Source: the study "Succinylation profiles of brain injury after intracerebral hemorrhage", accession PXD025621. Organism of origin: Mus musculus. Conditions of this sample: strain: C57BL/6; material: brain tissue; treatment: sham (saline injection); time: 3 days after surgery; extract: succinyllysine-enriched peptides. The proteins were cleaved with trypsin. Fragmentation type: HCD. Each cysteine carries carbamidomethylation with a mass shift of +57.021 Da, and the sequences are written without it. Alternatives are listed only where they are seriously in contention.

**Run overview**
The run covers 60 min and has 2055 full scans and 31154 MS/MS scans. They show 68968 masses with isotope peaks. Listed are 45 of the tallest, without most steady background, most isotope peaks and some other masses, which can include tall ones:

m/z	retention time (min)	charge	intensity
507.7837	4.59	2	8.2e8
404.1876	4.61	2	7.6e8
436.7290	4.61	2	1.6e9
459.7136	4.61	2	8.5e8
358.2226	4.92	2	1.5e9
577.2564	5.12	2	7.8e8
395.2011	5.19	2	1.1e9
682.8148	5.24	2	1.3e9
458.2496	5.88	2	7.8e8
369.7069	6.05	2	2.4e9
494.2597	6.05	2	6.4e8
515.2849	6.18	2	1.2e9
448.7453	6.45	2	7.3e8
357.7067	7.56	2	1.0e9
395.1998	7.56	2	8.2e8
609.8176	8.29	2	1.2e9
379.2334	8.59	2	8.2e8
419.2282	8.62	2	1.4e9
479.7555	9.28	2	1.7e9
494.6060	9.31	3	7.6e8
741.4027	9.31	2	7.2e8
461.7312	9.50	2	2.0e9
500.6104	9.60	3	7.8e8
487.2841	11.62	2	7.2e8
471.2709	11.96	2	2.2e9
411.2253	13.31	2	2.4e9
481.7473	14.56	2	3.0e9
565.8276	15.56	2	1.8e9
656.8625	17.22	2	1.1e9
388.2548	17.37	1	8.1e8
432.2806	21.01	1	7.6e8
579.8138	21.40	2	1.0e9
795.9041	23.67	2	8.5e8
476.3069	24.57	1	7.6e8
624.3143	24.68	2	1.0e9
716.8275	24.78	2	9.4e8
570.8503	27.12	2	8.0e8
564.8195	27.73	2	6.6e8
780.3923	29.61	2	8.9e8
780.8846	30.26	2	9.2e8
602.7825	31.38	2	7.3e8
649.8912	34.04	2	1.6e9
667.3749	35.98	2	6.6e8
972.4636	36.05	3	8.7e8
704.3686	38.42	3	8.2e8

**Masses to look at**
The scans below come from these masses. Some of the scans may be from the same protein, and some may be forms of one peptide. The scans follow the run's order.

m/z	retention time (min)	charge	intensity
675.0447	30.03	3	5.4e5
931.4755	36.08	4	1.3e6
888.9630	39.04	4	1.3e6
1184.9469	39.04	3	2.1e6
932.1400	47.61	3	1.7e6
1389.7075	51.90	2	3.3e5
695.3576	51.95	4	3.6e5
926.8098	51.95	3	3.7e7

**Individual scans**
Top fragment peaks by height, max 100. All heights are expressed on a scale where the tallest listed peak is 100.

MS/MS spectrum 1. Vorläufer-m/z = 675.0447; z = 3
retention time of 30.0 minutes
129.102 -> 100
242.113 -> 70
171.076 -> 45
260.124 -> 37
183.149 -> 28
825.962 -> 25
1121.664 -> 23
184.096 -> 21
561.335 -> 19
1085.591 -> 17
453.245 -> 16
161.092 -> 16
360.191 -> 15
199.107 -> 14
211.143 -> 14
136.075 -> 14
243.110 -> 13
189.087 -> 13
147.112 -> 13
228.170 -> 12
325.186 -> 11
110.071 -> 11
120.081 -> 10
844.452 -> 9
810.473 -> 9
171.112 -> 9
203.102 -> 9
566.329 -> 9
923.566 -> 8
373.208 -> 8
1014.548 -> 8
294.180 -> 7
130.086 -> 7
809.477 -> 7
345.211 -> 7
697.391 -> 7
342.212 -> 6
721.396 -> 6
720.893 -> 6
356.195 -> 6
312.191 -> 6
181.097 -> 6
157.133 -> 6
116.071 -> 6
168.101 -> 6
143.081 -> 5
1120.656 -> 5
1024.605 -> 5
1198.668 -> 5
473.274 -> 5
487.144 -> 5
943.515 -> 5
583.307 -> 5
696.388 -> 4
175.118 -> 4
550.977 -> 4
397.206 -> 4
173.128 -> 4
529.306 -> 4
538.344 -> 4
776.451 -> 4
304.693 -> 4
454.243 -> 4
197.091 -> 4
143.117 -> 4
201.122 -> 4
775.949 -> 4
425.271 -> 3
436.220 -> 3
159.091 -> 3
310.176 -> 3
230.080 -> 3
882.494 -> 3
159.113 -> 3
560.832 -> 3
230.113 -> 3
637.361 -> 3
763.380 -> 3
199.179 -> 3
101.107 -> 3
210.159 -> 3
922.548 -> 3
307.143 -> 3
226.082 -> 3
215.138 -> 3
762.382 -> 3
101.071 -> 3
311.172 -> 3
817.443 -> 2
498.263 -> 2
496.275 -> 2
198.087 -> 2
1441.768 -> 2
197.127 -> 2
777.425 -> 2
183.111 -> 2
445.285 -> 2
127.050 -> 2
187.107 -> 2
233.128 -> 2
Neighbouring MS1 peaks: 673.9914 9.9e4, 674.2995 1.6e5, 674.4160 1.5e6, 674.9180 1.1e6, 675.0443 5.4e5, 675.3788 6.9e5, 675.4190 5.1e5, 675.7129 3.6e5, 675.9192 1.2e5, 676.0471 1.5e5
Peptide: TSALPINQIAAVSK[+100.0160]RPEK 0.90
Protein: Trifunctional enzyme subunit alpha, mitochondrial (Hadha, Q8BMS1)
Peak annotations: y1 at 147.112 | y3^2 at 187.107 | y4 at 529.306 | y6 at 844.452 | y7 at 943.515 | y8 at 1014.548 | y9 at 1085.591 | y10 at 1198.668 | y12^2 at 720.893 | y13^2 at 777.425 | y15^2 at 882.494 | b2 at 189.087 | b3 at 260.124 | b4 at 373.208 | b7 at 697.391 | b15^2 at 825.962 | y1-H2O at 129.102 | y1-NH3 at 130.086 | b2-H2O at 171.076 | b3-H2O at 242.113 | b15-NH3^2 at 817.443 | a2 at 161.092 | a4 at 345.211 | int(PIN) at 325.186 | int(INQ) at 356.195 | int(PINQ) at 453.245 | int(PINQI) at 566.329 | int(PINQIA) at 637.361 | imm Q at 101.071 | imm K at 101.107 | y12^2+i at 721.396

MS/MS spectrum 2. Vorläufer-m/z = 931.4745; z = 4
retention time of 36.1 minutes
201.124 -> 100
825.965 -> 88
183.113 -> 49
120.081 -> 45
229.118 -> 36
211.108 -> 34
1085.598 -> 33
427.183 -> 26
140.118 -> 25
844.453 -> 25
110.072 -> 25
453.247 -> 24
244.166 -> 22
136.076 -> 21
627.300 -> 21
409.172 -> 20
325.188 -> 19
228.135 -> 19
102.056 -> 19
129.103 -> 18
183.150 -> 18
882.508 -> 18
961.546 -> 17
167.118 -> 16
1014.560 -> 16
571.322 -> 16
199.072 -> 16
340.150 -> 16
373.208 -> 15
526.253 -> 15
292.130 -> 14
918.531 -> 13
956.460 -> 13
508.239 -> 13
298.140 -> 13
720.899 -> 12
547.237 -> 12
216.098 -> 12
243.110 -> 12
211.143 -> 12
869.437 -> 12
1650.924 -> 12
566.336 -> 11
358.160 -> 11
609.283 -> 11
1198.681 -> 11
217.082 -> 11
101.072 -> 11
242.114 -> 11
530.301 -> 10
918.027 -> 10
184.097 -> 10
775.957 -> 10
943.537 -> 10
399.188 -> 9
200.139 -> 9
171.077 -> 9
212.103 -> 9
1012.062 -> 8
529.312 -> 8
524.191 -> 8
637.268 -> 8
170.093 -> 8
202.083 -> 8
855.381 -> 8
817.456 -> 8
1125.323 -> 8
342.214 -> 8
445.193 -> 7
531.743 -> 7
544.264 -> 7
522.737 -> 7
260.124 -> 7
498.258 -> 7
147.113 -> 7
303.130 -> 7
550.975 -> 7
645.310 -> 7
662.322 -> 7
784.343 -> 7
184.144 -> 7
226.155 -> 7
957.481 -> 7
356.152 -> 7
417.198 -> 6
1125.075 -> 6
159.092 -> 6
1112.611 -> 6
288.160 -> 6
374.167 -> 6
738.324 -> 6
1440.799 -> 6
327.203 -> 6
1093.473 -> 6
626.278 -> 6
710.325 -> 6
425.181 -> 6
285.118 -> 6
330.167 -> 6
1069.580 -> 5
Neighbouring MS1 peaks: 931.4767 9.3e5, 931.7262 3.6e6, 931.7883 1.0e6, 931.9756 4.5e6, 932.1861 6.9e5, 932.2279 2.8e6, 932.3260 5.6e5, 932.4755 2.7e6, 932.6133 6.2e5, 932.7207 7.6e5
Relative to scan 1, the neutral mass is about 1699.76 Da heavier. Shared peaks include that scan's y1, y4, y6, y8, y9, y10, y12^2 and y15^2.
Peptide: EVESVTPEHCIFASNTSALPINQIAAVSK[+100.0160]RPEK 0.98
Protein: Trifunctional enzyme subunit alpha, mitochondrial (Hadha, Q8BMS1)
Peak annotations: y1 at 147.113 | y3 at 373.208 | y4 at 529.312 | y6 at 844.453 | y8 at 1014.560 | y9 at 1085.598 | y10 at 1198.681 | y12 at 1440.799 | y12^2 at 720.899 | y14 at 1650.924 | y14^2 at 825.965 | y14^3 at 550.975 | y15^2 at 882.508 | y16^2 at 918.027 | y17^2 at 961.546 | y18^2 at 1012.062 | y20^2 at 1112.611 | b2 at 229.118 | b3 at 358.160 | b4 at 445.193 | b5 at 544.264 | b6 at 645.310 | y1-H2O at 129.103 | y14-NH3^2 at 817.456 | b2-H2O at 211.108 | b3-H2O at 340.150 | b4-H2O at 427.183 | b5-H2O at 526.253 | b6-H2O at 627.300 | a1 at 102.056 | a2 at 201.124 | a3 at 330.167 | a4 at 417.198 | int(LP-CO) at 183.150 | int(ES-H2O) at 199.072 | int(IN-CO) at 200.139 | int(SN) at 202.083 | int(LP) at 211.143 | int(NT) at 216.098 | int(ES) at 217.082 | int(IN) at 228.135 | int(TSA-H2O) at 242.114 | int(NQ) at 243.110 | int(TSA) at 260.124 | int(SNT-H2O) at 285.118 | int(SNT) at 303.130 | int(PIN) at 325.188 | int(ASNT) at 374.167 | int(PINQ) at 453.247 | int(PEHC) at 524.191 | int(VSK[+100.0160]R) at 571.322 | int(PEHCIF) at 784.343 | imm Q at 101.072 | imm H at 110.072 | imm F at 120.081 | y16^2+i at 918.531

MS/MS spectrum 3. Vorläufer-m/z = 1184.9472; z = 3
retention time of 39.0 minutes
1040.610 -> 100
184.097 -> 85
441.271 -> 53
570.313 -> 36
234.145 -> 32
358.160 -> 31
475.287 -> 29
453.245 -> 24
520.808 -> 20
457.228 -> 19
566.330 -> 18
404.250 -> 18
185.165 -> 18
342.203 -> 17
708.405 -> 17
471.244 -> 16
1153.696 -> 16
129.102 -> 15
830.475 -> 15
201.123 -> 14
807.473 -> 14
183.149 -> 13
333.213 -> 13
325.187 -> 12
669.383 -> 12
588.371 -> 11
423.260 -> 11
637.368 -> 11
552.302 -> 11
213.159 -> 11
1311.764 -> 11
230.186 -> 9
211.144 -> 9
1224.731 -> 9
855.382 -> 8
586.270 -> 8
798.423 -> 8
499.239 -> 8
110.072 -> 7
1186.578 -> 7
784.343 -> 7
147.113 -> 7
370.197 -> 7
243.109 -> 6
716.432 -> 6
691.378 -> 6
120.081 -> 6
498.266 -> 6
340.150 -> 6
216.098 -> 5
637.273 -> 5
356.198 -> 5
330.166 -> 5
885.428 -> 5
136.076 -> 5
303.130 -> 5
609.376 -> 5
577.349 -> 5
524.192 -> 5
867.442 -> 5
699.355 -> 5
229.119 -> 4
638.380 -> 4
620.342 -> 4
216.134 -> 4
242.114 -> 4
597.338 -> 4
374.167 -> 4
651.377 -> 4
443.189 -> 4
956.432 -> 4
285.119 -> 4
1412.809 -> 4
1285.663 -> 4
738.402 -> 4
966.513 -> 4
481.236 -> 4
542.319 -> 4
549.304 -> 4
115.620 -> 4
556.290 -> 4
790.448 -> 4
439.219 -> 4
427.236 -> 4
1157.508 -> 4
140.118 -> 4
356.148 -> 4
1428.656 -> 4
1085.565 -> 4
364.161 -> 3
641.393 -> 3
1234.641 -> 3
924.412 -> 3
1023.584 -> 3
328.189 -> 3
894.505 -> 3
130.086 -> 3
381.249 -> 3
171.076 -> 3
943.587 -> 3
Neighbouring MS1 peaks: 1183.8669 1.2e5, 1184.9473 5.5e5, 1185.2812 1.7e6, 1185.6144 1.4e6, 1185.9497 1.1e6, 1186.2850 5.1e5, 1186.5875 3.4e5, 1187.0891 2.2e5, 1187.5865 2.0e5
Peptide: VLK[+100.0160]EVESVTPEHCIFASNTSALPINQIAAVSK 0.99
Protein: Trifunctional enzyme subunit alpha, mitochondrial (Hadha, Q8BMS1)
Peak annotations: y1 at 147.113 | y2 at 234.145 | y3 at 333.213 | y4 at 404.250 | y5 at 475.287 | y6 at 588.371 | y7 at 716.432 | y8 at 830.475 | y10 at 1040.610 | y10^2 at 520.808 | y11 at 1153.696 | y11^2 at 577.349 | y12 at 1224.731 | y13 at 1311.764 | y14 at 1412.809 | y23^2 at 1234.641 | b2 at 213.159 | b3 at 441.271 | b4 at 570.313 | b5 at 669.383 | b6 at 798.423 | b9 at 1085.565 | y1-H2O at 129.102 | y1-NH3 at 130.086 | y2-H2O at 216.134 | y10-NH3 at 1023.584 | b3-H2O at 423.260 | b4-H2O at 552.302 | b5-H2O at 651.377 | b7-H2O at 867.442 | b8-H2O at 966.513 | a2 at 185.165 | a4 at 542.319 | int(LP-CO) at 183.149 | int(VT) at 201.123 | int(LP) at 211.144 | int(NT) at 216.098 | int(EV) at 229.119 | int(NQ) at 243.109 | int(SNT-H2O) at 285.119 | int(SNT) at 303.130 | int(PIN) at 325.187 | int(K[+100.0160]E-CO) at 330.166 | int(K[+100.0160]E-H2O) at 340.150 | int(LK[+100.0160]) at 342.203 | int(K[+100.0160]E) at 358.160 | int(PEH) at 364.161 | int(ASNT) at 374.167 | int(K[+100.0160]EV-H2O) at 439.219 | int(PINQ) at 453.245 | int(K[+100.0160]EV) at 457.228 | int(LK[+100.0160]E) at 471.244 | int(PEHC) at 524.192 | int(PINQI) at 566.330 | int(K[+100.0160]EVE) at 586.270 | int(PEHCI) at 637.273 | int(PINQIA) at 637.368 | int(PEHCIF) at 784.343 | imm H at 110.072 | imm F at 120.081

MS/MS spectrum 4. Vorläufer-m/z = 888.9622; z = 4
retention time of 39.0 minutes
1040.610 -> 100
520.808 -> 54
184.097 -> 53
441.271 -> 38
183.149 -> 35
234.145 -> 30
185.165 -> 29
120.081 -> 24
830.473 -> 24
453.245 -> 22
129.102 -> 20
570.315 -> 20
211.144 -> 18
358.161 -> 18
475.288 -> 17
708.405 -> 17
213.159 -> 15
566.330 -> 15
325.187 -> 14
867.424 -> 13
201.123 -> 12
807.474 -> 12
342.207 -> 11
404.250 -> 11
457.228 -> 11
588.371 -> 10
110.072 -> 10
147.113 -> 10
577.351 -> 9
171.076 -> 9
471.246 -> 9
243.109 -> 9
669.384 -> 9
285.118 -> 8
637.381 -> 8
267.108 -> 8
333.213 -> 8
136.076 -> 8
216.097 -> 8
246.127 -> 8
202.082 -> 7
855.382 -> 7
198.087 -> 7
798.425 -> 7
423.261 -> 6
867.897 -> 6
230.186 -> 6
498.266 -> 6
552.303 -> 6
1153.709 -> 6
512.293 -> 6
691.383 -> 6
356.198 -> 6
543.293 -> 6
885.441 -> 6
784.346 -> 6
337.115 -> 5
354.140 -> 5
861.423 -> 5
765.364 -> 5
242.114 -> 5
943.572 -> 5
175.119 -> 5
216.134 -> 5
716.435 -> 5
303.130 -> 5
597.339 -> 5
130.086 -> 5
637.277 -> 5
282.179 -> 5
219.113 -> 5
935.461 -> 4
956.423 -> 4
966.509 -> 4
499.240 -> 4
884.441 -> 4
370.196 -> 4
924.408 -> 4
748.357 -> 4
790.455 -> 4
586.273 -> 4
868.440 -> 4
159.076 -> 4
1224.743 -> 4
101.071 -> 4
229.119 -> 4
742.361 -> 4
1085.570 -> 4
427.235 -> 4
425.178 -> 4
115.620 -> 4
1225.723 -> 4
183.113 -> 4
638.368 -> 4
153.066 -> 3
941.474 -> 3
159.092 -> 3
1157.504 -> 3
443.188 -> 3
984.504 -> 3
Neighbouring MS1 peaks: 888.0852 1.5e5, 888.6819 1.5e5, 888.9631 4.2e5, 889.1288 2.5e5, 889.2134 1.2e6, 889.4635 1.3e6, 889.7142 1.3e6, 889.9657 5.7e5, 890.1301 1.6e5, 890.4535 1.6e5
Same neutral mass as scan 3, in a different charge state and at about the same time. The peaks in common include that scan's y5, y6, y7, y8, y10, y10^2, y11^2 and y12.
Peptide: VLK[+100.0160]EVESVTPEHCIFASNTSALPINQIAAVSK 0.99
Protein: Trifunctional enzyme subunit alpha, mitochondrial (Hadha, Q8BMS1)
Peak annotations: y1 at 147.113 | y2 at 234.145 | y3 at 333.213 | y4 at 404.250 | y5 at 475.288 | y6 at 588.371 | y7 at 716.435 | y8 at 830.473 | y10 at 1040.610 | y10^2 at 520.808 | y11^2 at 577.351 | y12 at 1224.743 | b2 at 213.159 | b3 at 441.271 | b4 at 570.315 | b5 at 669.384 | b6 at 798.425 | b9 at 1085.570 | b9^2 at 543.293 | b14^2 at 861.423 | y1-H2O at 129.102 | y1-NH3 at 130.086 | y2-H2O at 216.134 | y10-NH3^2 at 512.293 | b3-H2O at 423.261 | b4-H2O at 552.303 | b7-NH3 at 868.440 | b8-H2O at 966.509 | a2 at 185.165 | int(AS) at 159.076 | int(VT-H2O) at 183.113 | int(LP-CO) at 183.149 | int(NT-H2O) at 198.087 | int(VT) at 201.123 | int(SN) at 202.082 | int(LP) at 211.144 | int(NT) at 216.097 | int(FA) at 219.113 | int(EV) at 229.119 | int(NQ) at 243.109 | int(EH) at 267.108 | int(ALP) at 282.179 | int(SNT-H2O) at 285.118 | int(SNT) at 303.130 | int(PIN) at 325.187 | int(K[+100.0160]E) at 358.161 | int(PINQ) at 453.245 | int(K[+100.0160]EV) at 457.228 | int(LK[+100.0160]E) at 471.246 | int(PINQI) at 566.330 | int(K[+100.0160]EVE) at 586.273 | int(PEHCI) at 637.277 | int(PEHCIF) at 784.346 | imm Q at 101.071 | imm H at 110.072 | imm F at 120.081

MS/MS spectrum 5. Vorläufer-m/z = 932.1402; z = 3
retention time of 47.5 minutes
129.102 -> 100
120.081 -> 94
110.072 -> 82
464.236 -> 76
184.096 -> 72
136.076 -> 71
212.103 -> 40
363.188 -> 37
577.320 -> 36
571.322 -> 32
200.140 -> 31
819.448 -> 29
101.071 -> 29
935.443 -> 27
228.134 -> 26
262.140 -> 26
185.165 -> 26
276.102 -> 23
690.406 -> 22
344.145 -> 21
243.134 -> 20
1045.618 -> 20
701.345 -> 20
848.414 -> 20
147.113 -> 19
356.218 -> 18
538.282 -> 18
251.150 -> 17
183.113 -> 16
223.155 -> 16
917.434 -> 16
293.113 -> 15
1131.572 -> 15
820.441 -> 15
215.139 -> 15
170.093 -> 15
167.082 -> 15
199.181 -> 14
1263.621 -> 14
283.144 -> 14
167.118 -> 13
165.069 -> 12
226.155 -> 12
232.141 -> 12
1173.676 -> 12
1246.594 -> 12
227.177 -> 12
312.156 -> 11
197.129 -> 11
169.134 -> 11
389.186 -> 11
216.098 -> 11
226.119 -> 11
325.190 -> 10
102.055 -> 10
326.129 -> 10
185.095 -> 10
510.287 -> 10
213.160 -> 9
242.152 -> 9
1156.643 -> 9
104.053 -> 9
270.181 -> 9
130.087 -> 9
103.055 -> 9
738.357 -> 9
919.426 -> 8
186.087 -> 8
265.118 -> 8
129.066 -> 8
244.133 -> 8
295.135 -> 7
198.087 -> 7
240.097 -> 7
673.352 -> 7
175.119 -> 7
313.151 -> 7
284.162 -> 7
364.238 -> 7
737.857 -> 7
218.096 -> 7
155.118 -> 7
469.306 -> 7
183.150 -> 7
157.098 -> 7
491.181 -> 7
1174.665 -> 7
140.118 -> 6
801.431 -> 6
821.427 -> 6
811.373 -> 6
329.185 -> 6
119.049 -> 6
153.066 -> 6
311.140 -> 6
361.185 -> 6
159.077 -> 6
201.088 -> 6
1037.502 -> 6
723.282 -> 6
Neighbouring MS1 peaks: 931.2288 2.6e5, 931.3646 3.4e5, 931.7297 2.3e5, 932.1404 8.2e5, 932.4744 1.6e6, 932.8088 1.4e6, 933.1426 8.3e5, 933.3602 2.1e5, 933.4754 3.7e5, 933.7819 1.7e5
Peptide: VIGMHYFSPVDK[+100.0160]M[+15.9949]QLLEIITTDK 0.99
Protein: Trifunctional enzyme subunit alpha, mitochondrial (Hadha, Q8BMS1)
Peak annotations: y1 at 147.113 | y2 at 262.140 | y3 at 363.188 | y4 at 464.236 | y5 at 577.320 | y6 at 690.406 | y7 at 819.448 | y9 at 1045.618 | y10 at 1173.676 | b2 at 213.160 | b3 at 270.181 | b5 at 538.282 | b6 at 701.345 | b7 at 848.414 | b8 at 935.443 | b10 at 1131.572 | b11 at 1246.594 | b12^2 at 737.857 | b13^2 at 811.373 | y1-H2O at 129.102 | y1-NH3 at 130.087 | y2-H2O at 244.133 | y7-H2O at 801.431 | y10-NH3 at 1156.643 | b8-H2O at 917.434 | a2 at 185.165 | a5 at 510.287 | a6 at 673.352 | int(PV-CO) at 169.134 | int(PV) at 197.129 | int(LL-CO) at 199.181 | int(IT) at 215.139 | int(LL) at 227.177 | int(QL) at 242.152 | int(LE) at 243.134 | int(M[+15.9949]Q) at 276.102 | int(YF-CO) at 283.144 | int(SPV) at 284.162 | int(YF) at 311.140 | int(PVD) at 312.156 | int(GMH) at 326.129 | int(DK[+100.0160]) at 344.145 | int(LLE) at 356.218 | int(M[+15.9949]QL) at 389.186 | int(LLEI) at 469.306 | int(DK[+100.0160]M[+15.9949]) at 491.181 | imm Q at 101.071 | imm E at 102.055 | imm M at 104.053 | imm H at 110.072 | imm F at 120.081 | imm Y at 136.076 | b12^2+i at 738.357

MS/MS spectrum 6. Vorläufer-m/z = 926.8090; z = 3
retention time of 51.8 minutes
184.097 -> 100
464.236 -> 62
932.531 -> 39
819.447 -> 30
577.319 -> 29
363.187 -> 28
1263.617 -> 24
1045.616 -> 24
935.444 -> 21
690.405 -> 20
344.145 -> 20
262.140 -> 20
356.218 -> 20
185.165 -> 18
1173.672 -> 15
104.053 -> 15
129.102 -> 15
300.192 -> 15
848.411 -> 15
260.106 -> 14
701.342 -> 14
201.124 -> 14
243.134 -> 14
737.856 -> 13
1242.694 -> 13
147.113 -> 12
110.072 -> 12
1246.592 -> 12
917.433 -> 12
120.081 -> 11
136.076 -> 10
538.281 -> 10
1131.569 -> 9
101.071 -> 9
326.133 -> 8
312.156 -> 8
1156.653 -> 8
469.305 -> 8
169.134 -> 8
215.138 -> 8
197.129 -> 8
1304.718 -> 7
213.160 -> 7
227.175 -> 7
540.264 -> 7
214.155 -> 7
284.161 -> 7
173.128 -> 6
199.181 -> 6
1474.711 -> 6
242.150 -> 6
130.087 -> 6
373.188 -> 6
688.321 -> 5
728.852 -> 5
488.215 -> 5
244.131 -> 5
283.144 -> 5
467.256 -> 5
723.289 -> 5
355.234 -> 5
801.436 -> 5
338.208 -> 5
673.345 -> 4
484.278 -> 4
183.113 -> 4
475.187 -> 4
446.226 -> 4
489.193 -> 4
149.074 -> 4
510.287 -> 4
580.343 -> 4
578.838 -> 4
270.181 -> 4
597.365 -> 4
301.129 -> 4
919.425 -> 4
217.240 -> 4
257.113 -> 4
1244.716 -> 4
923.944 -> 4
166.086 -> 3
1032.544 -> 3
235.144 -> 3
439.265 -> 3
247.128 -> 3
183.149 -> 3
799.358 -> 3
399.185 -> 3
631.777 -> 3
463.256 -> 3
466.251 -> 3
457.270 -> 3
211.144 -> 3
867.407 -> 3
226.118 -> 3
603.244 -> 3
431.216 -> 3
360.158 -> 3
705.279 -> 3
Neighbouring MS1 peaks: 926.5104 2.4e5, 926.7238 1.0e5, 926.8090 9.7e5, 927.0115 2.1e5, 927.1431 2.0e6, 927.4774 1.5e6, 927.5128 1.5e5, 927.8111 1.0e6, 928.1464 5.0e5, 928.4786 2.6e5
Relative to scan 5, this peptide measures about 15.99 Da lighter. Shared peaks include scan 5's y2, y3, y4, y5, y6, y7, y9 and y10.
Peptide: VIGMHYFSPVDK[+100.0160]MQLLEIITTDK 0.99
Protein: Trifunctional enzyme subunit alpha, mitochondrial (Hadha, Q8BMS1)
Peak annotations: y1 at 147.113 | y2 at 262.140 | y3 at 363.187 | y4 at 464.236 | y5 at 577.319 | y6 at 690.405 | y7 at 819.447 | y8 at 932.531 | y9 at 1045.616 | y10 at 1173.672 | y11 at 1304.718 | b2 at 213.160 | b3 at 270.181 | b5 at 538.281 | b6 at 701.342 | b7 at 848.411 | b8 at 935.444 | b10 at 1131.569 | b11 at 1246.592 | b12 at 1474.711 | b12^2 at 737.856 | b14^2 at 867.407 | b15^2 at 923.944 | y1-H2O at 129.102 | y1-NH3 at 130.087 | y2-H2O at 244.131 | y4-H2O at 446.226 | y7-H2O at 801.436 | y10-NH3 at 1156.653 | b8-H2O at 917.433 | b12-H2O^2 at 728.852 | a2 at 185.165 | a5 at 510.287 | a6 at 673.345 | int(PV-CO) at 169.134 | int(PV) at 197.129 | int(LL-CO) at 199.181 | int(QL-CO) at 214.155 | int(IT) at 215.138 | int(LL) at 227.175 | int(QL) at 242.150 | int(LE) at 243.134 | int(MQ) at 260.106 | int(SPV) at 284.161 | int(HY) at 301.129 | int(PVD) at 312.156 | int(LLE-H2O) at 338.208 | int(DK[+100.0160]) at 344.145 | int(QLL) at 355.234 | int(LLE) at 356.218 | int(K[+100.0160]M) at 360.158 | int(MQL) at 373.188 | int(SPVD) at 399.185 | int(ITTD) at 431.216 | int(EIIT) at 457.270 | int(LLEI) at 469.305 | int(DK[+100.0160]M) at 475.187 | int(QLLE) at 484.278 | int(K[+100.0160]MQ) at 488.215 | int(GMHY) at 489.193 | int(PVDK[+100.0160]) at 540.264 | int(DK[+100.0160]MQ) at 603.244 | imm Q at 101.071 | imm M at 104.053 | imm H at 110.072 | imm F at 120.081 | imm Y at 136.076

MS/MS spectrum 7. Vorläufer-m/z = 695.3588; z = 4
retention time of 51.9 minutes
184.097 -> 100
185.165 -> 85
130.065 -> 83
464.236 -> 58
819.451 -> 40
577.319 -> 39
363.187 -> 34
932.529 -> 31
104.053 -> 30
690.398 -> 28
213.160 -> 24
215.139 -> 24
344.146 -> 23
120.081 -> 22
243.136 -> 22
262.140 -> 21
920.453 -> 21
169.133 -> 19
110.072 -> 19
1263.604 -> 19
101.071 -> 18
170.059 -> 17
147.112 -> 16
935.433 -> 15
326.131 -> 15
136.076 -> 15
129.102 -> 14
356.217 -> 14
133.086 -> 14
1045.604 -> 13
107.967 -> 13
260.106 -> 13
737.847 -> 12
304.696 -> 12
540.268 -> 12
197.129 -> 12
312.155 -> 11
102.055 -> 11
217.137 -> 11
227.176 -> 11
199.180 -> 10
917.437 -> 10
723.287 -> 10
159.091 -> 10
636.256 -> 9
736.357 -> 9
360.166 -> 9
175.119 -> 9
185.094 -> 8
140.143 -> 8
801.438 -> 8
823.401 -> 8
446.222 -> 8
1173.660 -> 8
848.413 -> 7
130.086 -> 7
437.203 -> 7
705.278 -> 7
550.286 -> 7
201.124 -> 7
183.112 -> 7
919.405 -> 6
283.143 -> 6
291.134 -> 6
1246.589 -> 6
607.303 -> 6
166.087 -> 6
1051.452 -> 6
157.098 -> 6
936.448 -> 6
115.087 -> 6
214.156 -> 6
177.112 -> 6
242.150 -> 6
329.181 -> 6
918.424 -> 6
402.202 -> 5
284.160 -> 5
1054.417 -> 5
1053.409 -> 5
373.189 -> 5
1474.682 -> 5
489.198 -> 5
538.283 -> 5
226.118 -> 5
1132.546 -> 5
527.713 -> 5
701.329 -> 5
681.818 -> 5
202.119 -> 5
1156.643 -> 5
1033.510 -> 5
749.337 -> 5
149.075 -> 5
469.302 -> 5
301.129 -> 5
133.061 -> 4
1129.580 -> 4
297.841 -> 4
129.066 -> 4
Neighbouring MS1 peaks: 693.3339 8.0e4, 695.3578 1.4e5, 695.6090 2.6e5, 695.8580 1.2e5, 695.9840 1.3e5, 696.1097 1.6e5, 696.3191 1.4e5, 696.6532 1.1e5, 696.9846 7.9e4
The same neutral mass as scan 6, at another charge and at about the same time. Shared peaks include that scan's y3, y4, y5, y6, y7, y8, y9 and y10.
Peptide: VIGMHYFSPVDK[+100.0160]MQLLEIITTDK 0.99
Protein: Trifunctional enzyme subunit alpha, mitochondrial (Hadha, Q8BMS1)
Peak annotations: y1 at 147.112 | y2 at 262.140 | y3 at 363.187 | y4 at 464.236 | y5 at 577.319 | y6 at 690.398 | y7 at 819.451 | y8 at 932.529 | y9 at 1045.604 | y10 at 1173.660 | b2 at 213.160 | b5 at 538.283 | b7 at 848.413 | b8 at 935.433 | b11 at 1246.589 | b12 at 1474.682 | b12^2 at 737.847 | y1-H2O at 129.102 | y1-NH3 at 130.086 | y4-H2O at 446.222 | y7-H2O at 801.438 | y10-NH3 at 1156.643 | b8-H2O at 917.437 | a2 at 185.165 | int(PV-CO) at 169.133 | int(PV) at 197.129 | int(LL-CO) at 199.180 | int(QL-CO) at 214.156 | int(IT) at 215.139 | int(LL) at 227.176 | int(QL) at 242.150 | int(LE) at 243.136 | int(MQ) at 260.106 | int(SPV) at 284.160 | int(HY) at 301.129 | int(PVD) at 312.155 | int(DK[+100.0160]) at 344.146 | int(LLE) at 356.217 | int(MQL) at 373.189 | int(LLEI) at 469.302 | int(PVDK[+100.0160]) at 540.268 | imm Q at 101.071 | imm E at 102.055 | imm M at 104.053 | imm H at 110.072 | imm F at 120.081 | imm Y at 136.076

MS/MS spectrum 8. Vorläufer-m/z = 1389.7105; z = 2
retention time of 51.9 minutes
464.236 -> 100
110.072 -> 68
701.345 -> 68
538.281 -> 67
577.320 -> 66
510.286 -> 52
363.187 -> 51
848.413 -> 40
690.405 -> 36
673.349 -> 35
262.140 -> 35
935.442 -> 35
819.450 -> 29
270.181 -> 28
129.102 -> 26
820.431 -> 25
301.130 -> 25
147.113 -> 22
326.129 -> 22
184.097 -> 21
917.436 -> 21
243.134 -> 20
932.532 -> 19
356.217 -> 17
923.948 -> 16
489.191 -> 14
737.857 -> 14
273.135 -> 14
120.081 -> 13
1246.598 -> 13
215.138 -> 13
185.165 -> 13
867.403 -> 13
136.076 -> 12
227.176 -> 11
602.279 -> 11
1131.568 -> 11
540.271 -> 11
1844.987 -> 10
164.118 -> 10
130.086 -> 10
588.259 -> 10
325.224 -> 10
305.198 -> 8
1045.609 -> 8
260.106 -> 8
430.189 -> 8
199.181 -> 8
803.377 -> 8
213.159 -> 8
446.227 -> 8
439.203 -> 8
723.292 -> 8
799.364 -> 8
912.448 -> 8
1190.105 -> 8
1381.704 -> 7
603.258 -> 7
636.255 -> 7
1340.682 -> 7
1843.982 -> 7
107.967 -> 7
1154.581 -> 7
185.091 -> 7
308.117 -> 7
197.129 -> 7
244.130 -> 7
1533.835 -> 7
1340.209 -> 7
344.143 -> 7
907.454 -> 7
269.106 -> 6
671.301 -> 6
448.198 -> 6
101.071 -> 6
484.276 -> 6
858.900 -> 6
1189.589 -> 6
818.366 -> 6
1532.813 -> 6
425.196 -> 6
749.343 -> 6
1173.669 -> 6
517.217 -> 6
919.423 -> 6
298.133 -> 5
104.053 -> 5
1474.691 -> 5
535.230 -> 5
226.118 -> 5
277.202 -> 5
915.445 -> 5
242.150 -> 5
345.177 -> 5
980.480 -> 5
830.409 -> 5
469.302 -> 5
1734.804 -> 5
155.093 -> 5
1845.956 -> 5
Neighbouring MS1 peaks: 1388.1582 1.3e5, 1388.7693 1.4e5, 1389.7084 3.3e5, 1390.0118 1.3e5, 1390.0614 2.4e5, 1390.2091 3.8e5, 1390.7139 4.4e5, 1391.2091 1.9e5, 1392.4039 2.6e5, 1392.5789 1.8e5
Same neutral mass as scan 7, at another charge and at about the same time. Shared peaks include scan 7's y3, y4, y5, y6, y7, y8, y9 and y10.
Peptide: VIGMHYFSPVDK[+100.0160]MQLLEIITTDK 0.99
Protein: Trifunctional enzyme subunit alpha, mitochondrial (Hadha, Q8BMS1)
Peak annotations: y1 at 147.113 | y2 at 262.140 | y3 at 363.187 | y4 at 464.236 | y5 at 577.320 | y6 at 690.405 | y7 at 819.450 | y8 at 932.532 | y9 at 1045.609 | y10 at 1173.669 | y12 at 1532.813 | y15 at 1843.982 | y19^2 at 1189.589 | b2 at 213.159 | b3 at 270.181 | b5 at 538.281 | b6 at 701.345 | b7 at 848.413 | b8 at 935.442 | b10 at 1131.568 | b11 at 1246.598 | b12 at 1474.691 | b12^2 at 737.857 | b13^2 at 803.377 | b14^2 at 867.403 | b15^2 at 923.948 | b16^2 at 980.480 | y1-H2O at 129.102 | y1-NH3 at 130.086 | y2-H2O at 244.130 | y3-H2O at 345.177 | y4-H2O at 446.227 | b7-H2O at 830.409 | b8-H2O at 917.436 | b14-NH3^2 at 858.900 | b15-NH3^2 at 915.445 | a2 at 185.165 | a5 at 510.286 | a6 at 673.349 | a8 at 907.454 | int(SP) at 185.091 | int(PV) at 197.129 | int(LL-CO) at 199.181 | int(IT) at 215.138 | int(LL) at 227.176 | int(QL) at 242.150 | int(LE) at 243.134 | int(MQ) at 260.106 | int(MH) at 269.106 | int(HY-CO) at 273.135 | int(HY) at 301.130 | int(GMH) at 326.129 | int(DK[+100.0160]) at 344.143 | int(LLE) at 356.217 | int(HYF) at 448.198 | int(LLEI) at 469.302 | int(QLLE) at 484.276 | int(GMHY) at 489.191 | int(HYFS) at 535.230 | int(PVDK[+100.0160]) at 540.271 | int(PVDK[+100.0160]MQ) at 799.364 | imm Q at 101.071 | imm M at 104.053 | imm H at 110.072 | imm F at 120.081 | imm Y at 136.076 | y15+i at 1844.987

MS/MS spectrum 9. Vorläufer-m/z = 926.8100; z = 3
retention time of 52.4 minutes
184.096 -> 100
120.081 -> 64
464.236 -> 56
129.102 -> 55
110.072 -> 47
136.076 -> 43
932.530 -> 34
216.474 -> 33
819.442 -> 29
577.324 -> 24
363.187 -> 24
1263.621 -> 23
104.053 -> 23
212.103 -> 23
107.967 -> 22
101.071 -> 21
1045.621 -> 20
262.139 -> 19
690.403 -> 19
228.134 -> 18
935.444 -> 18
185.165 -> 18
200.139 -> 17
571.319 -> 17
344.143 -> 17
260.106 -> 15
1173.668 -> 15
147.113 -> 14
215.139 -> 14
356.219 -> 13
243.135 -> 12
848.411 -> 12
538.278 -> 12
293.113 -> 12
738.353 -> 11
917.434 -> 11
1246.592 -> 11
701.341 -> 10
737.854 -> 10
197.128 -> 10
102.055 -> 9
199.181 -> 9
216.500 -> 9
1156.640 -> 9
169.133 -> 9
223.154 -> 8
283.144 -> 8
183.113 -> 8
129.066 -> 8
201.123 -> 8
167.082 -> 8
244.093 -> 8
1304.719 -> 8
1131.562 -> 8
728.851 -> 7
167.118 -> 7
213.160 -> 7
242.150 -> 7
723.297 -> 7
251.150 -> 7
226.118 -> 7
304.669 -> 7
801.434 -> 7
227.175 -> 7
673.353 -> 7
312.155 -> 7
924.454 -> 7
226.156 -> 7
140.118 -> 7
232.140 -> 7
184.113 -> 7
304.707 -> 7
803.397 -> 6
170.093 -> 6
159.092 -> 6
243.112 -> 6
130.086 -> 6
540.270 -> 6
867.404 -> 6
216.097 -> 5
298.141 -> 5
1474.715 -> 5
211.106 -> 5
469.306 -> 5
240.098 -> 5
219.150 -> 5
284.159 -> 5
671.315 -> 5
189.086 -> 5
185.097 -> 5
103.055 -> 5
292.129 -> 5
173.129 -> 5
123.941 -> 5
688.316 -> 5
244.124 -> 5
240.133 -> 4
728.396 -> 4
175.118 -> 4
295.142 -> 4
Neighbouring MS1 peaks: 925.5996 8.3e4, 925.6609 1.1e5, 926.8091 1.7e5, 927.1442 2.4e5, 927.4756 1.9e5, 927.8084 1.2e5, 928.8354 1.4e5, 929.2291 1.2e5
Same neutral mass as scan 8, in a different charge state and at about the same time. The peaks in common include that scan's y3, y4, y5, y6, y7, y8, y9 and y10.
Peptide: VIGMHYFSPVDK[+100.0160]MQLLEIITTDK 0.99
Protein: Trifunctional enzyme subunit alpha, mitochondrial (Hadha, Q8BMS1)
Peak annotations: y1 at 147.113 | y2 at 262.139 | y3 at 363.187 | y4 at 464.236 | y5 at 577.324 | y6 at 690.403 | y7 at 819.442 | y8 at 932.530 | y9 at 1045.621 | y10 at 1173.668 | y11 at 1304.719 | b2 at 213.160 | b5 at 538.278 | b6 at 701.341 | b7 at 848.411 | b8 at 935.444 | b10 at 1131.562 | b11 at 1246.592 | b12 at 1474.715 | b12^2 at 737.854 | b14^2 at 867.404 | y1-H2O at 129.102 | y1-NH3 at 130.086 | y7-H2O at 801.434 | y10-NH3 at 1156.640 | b8-H2O at 917.434 | b12-H2O^2 at 728.851 | a2 at 185.165 | a6 at 673.353 | int(PV-CO) at 169.133 | int(PV) at 197.128 | int(LL-CO) at 199.181 | int(IT) at 215.139 | int(LL) at 227.175 | int(QL) at 242.150 | int(LE) at 243.135 | int(MQ) at 260.106 | int(SPV) at 284.159 | int(PVD) at 312.155 | int(DK[+100.0160]) at 344.143 | int(LLE) at 356.219 | int(PVDK[+100.0160]) at 540.270 | imm Q at 101.071 | imm E at 102.055 | imm M at 104.053 | imm H at 110.072 | imm F at 120.081 | imm Y at 136.076 | b12^2+i at 738.353

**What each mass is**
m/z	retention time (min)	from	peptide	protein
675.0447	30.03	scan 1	TSALPINQIAAVSK[+100.0160]RPEK	Hadha
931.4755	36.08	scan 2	EVESVTPEHCIFASNTSALPINQIAAVSK[+100.0160]RPEK	Hadha
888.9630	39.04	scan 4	VLK[+100.0160]EVESVTPEHCIFASNTSALPINQIAAVSK	Hadha
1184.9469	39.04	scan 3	VLK[+100.0160]EVESVTPEHCIFASNTSALPINQIAAVSK	Hadha
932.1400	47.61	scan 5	VIGMHYFSPVDK[+100.0160]M[+15.9949]QLLEIITTDK	Hadha
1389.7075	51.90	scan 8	VIGMHYFSPVDK[+100.0160]MQLLEIITTDK	Hadha
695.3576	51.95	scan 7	VIGMHYFSPVDK[+100.0160]MQLLEIITTDK	Hadha
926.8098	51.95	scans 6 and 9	VIGMHYFSPVDK[+100.0160]MQLLEIITTDK	Hadha

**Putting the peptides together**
- Scans 1, 2, 3, 4, 5, 6, 7, 8 and 9: 4 peptides of Trifunctional enzyme subunit alpha, mitochondrial (Hadha, Q8BMS1). These scans cover residues 458-516 of its 763 residues.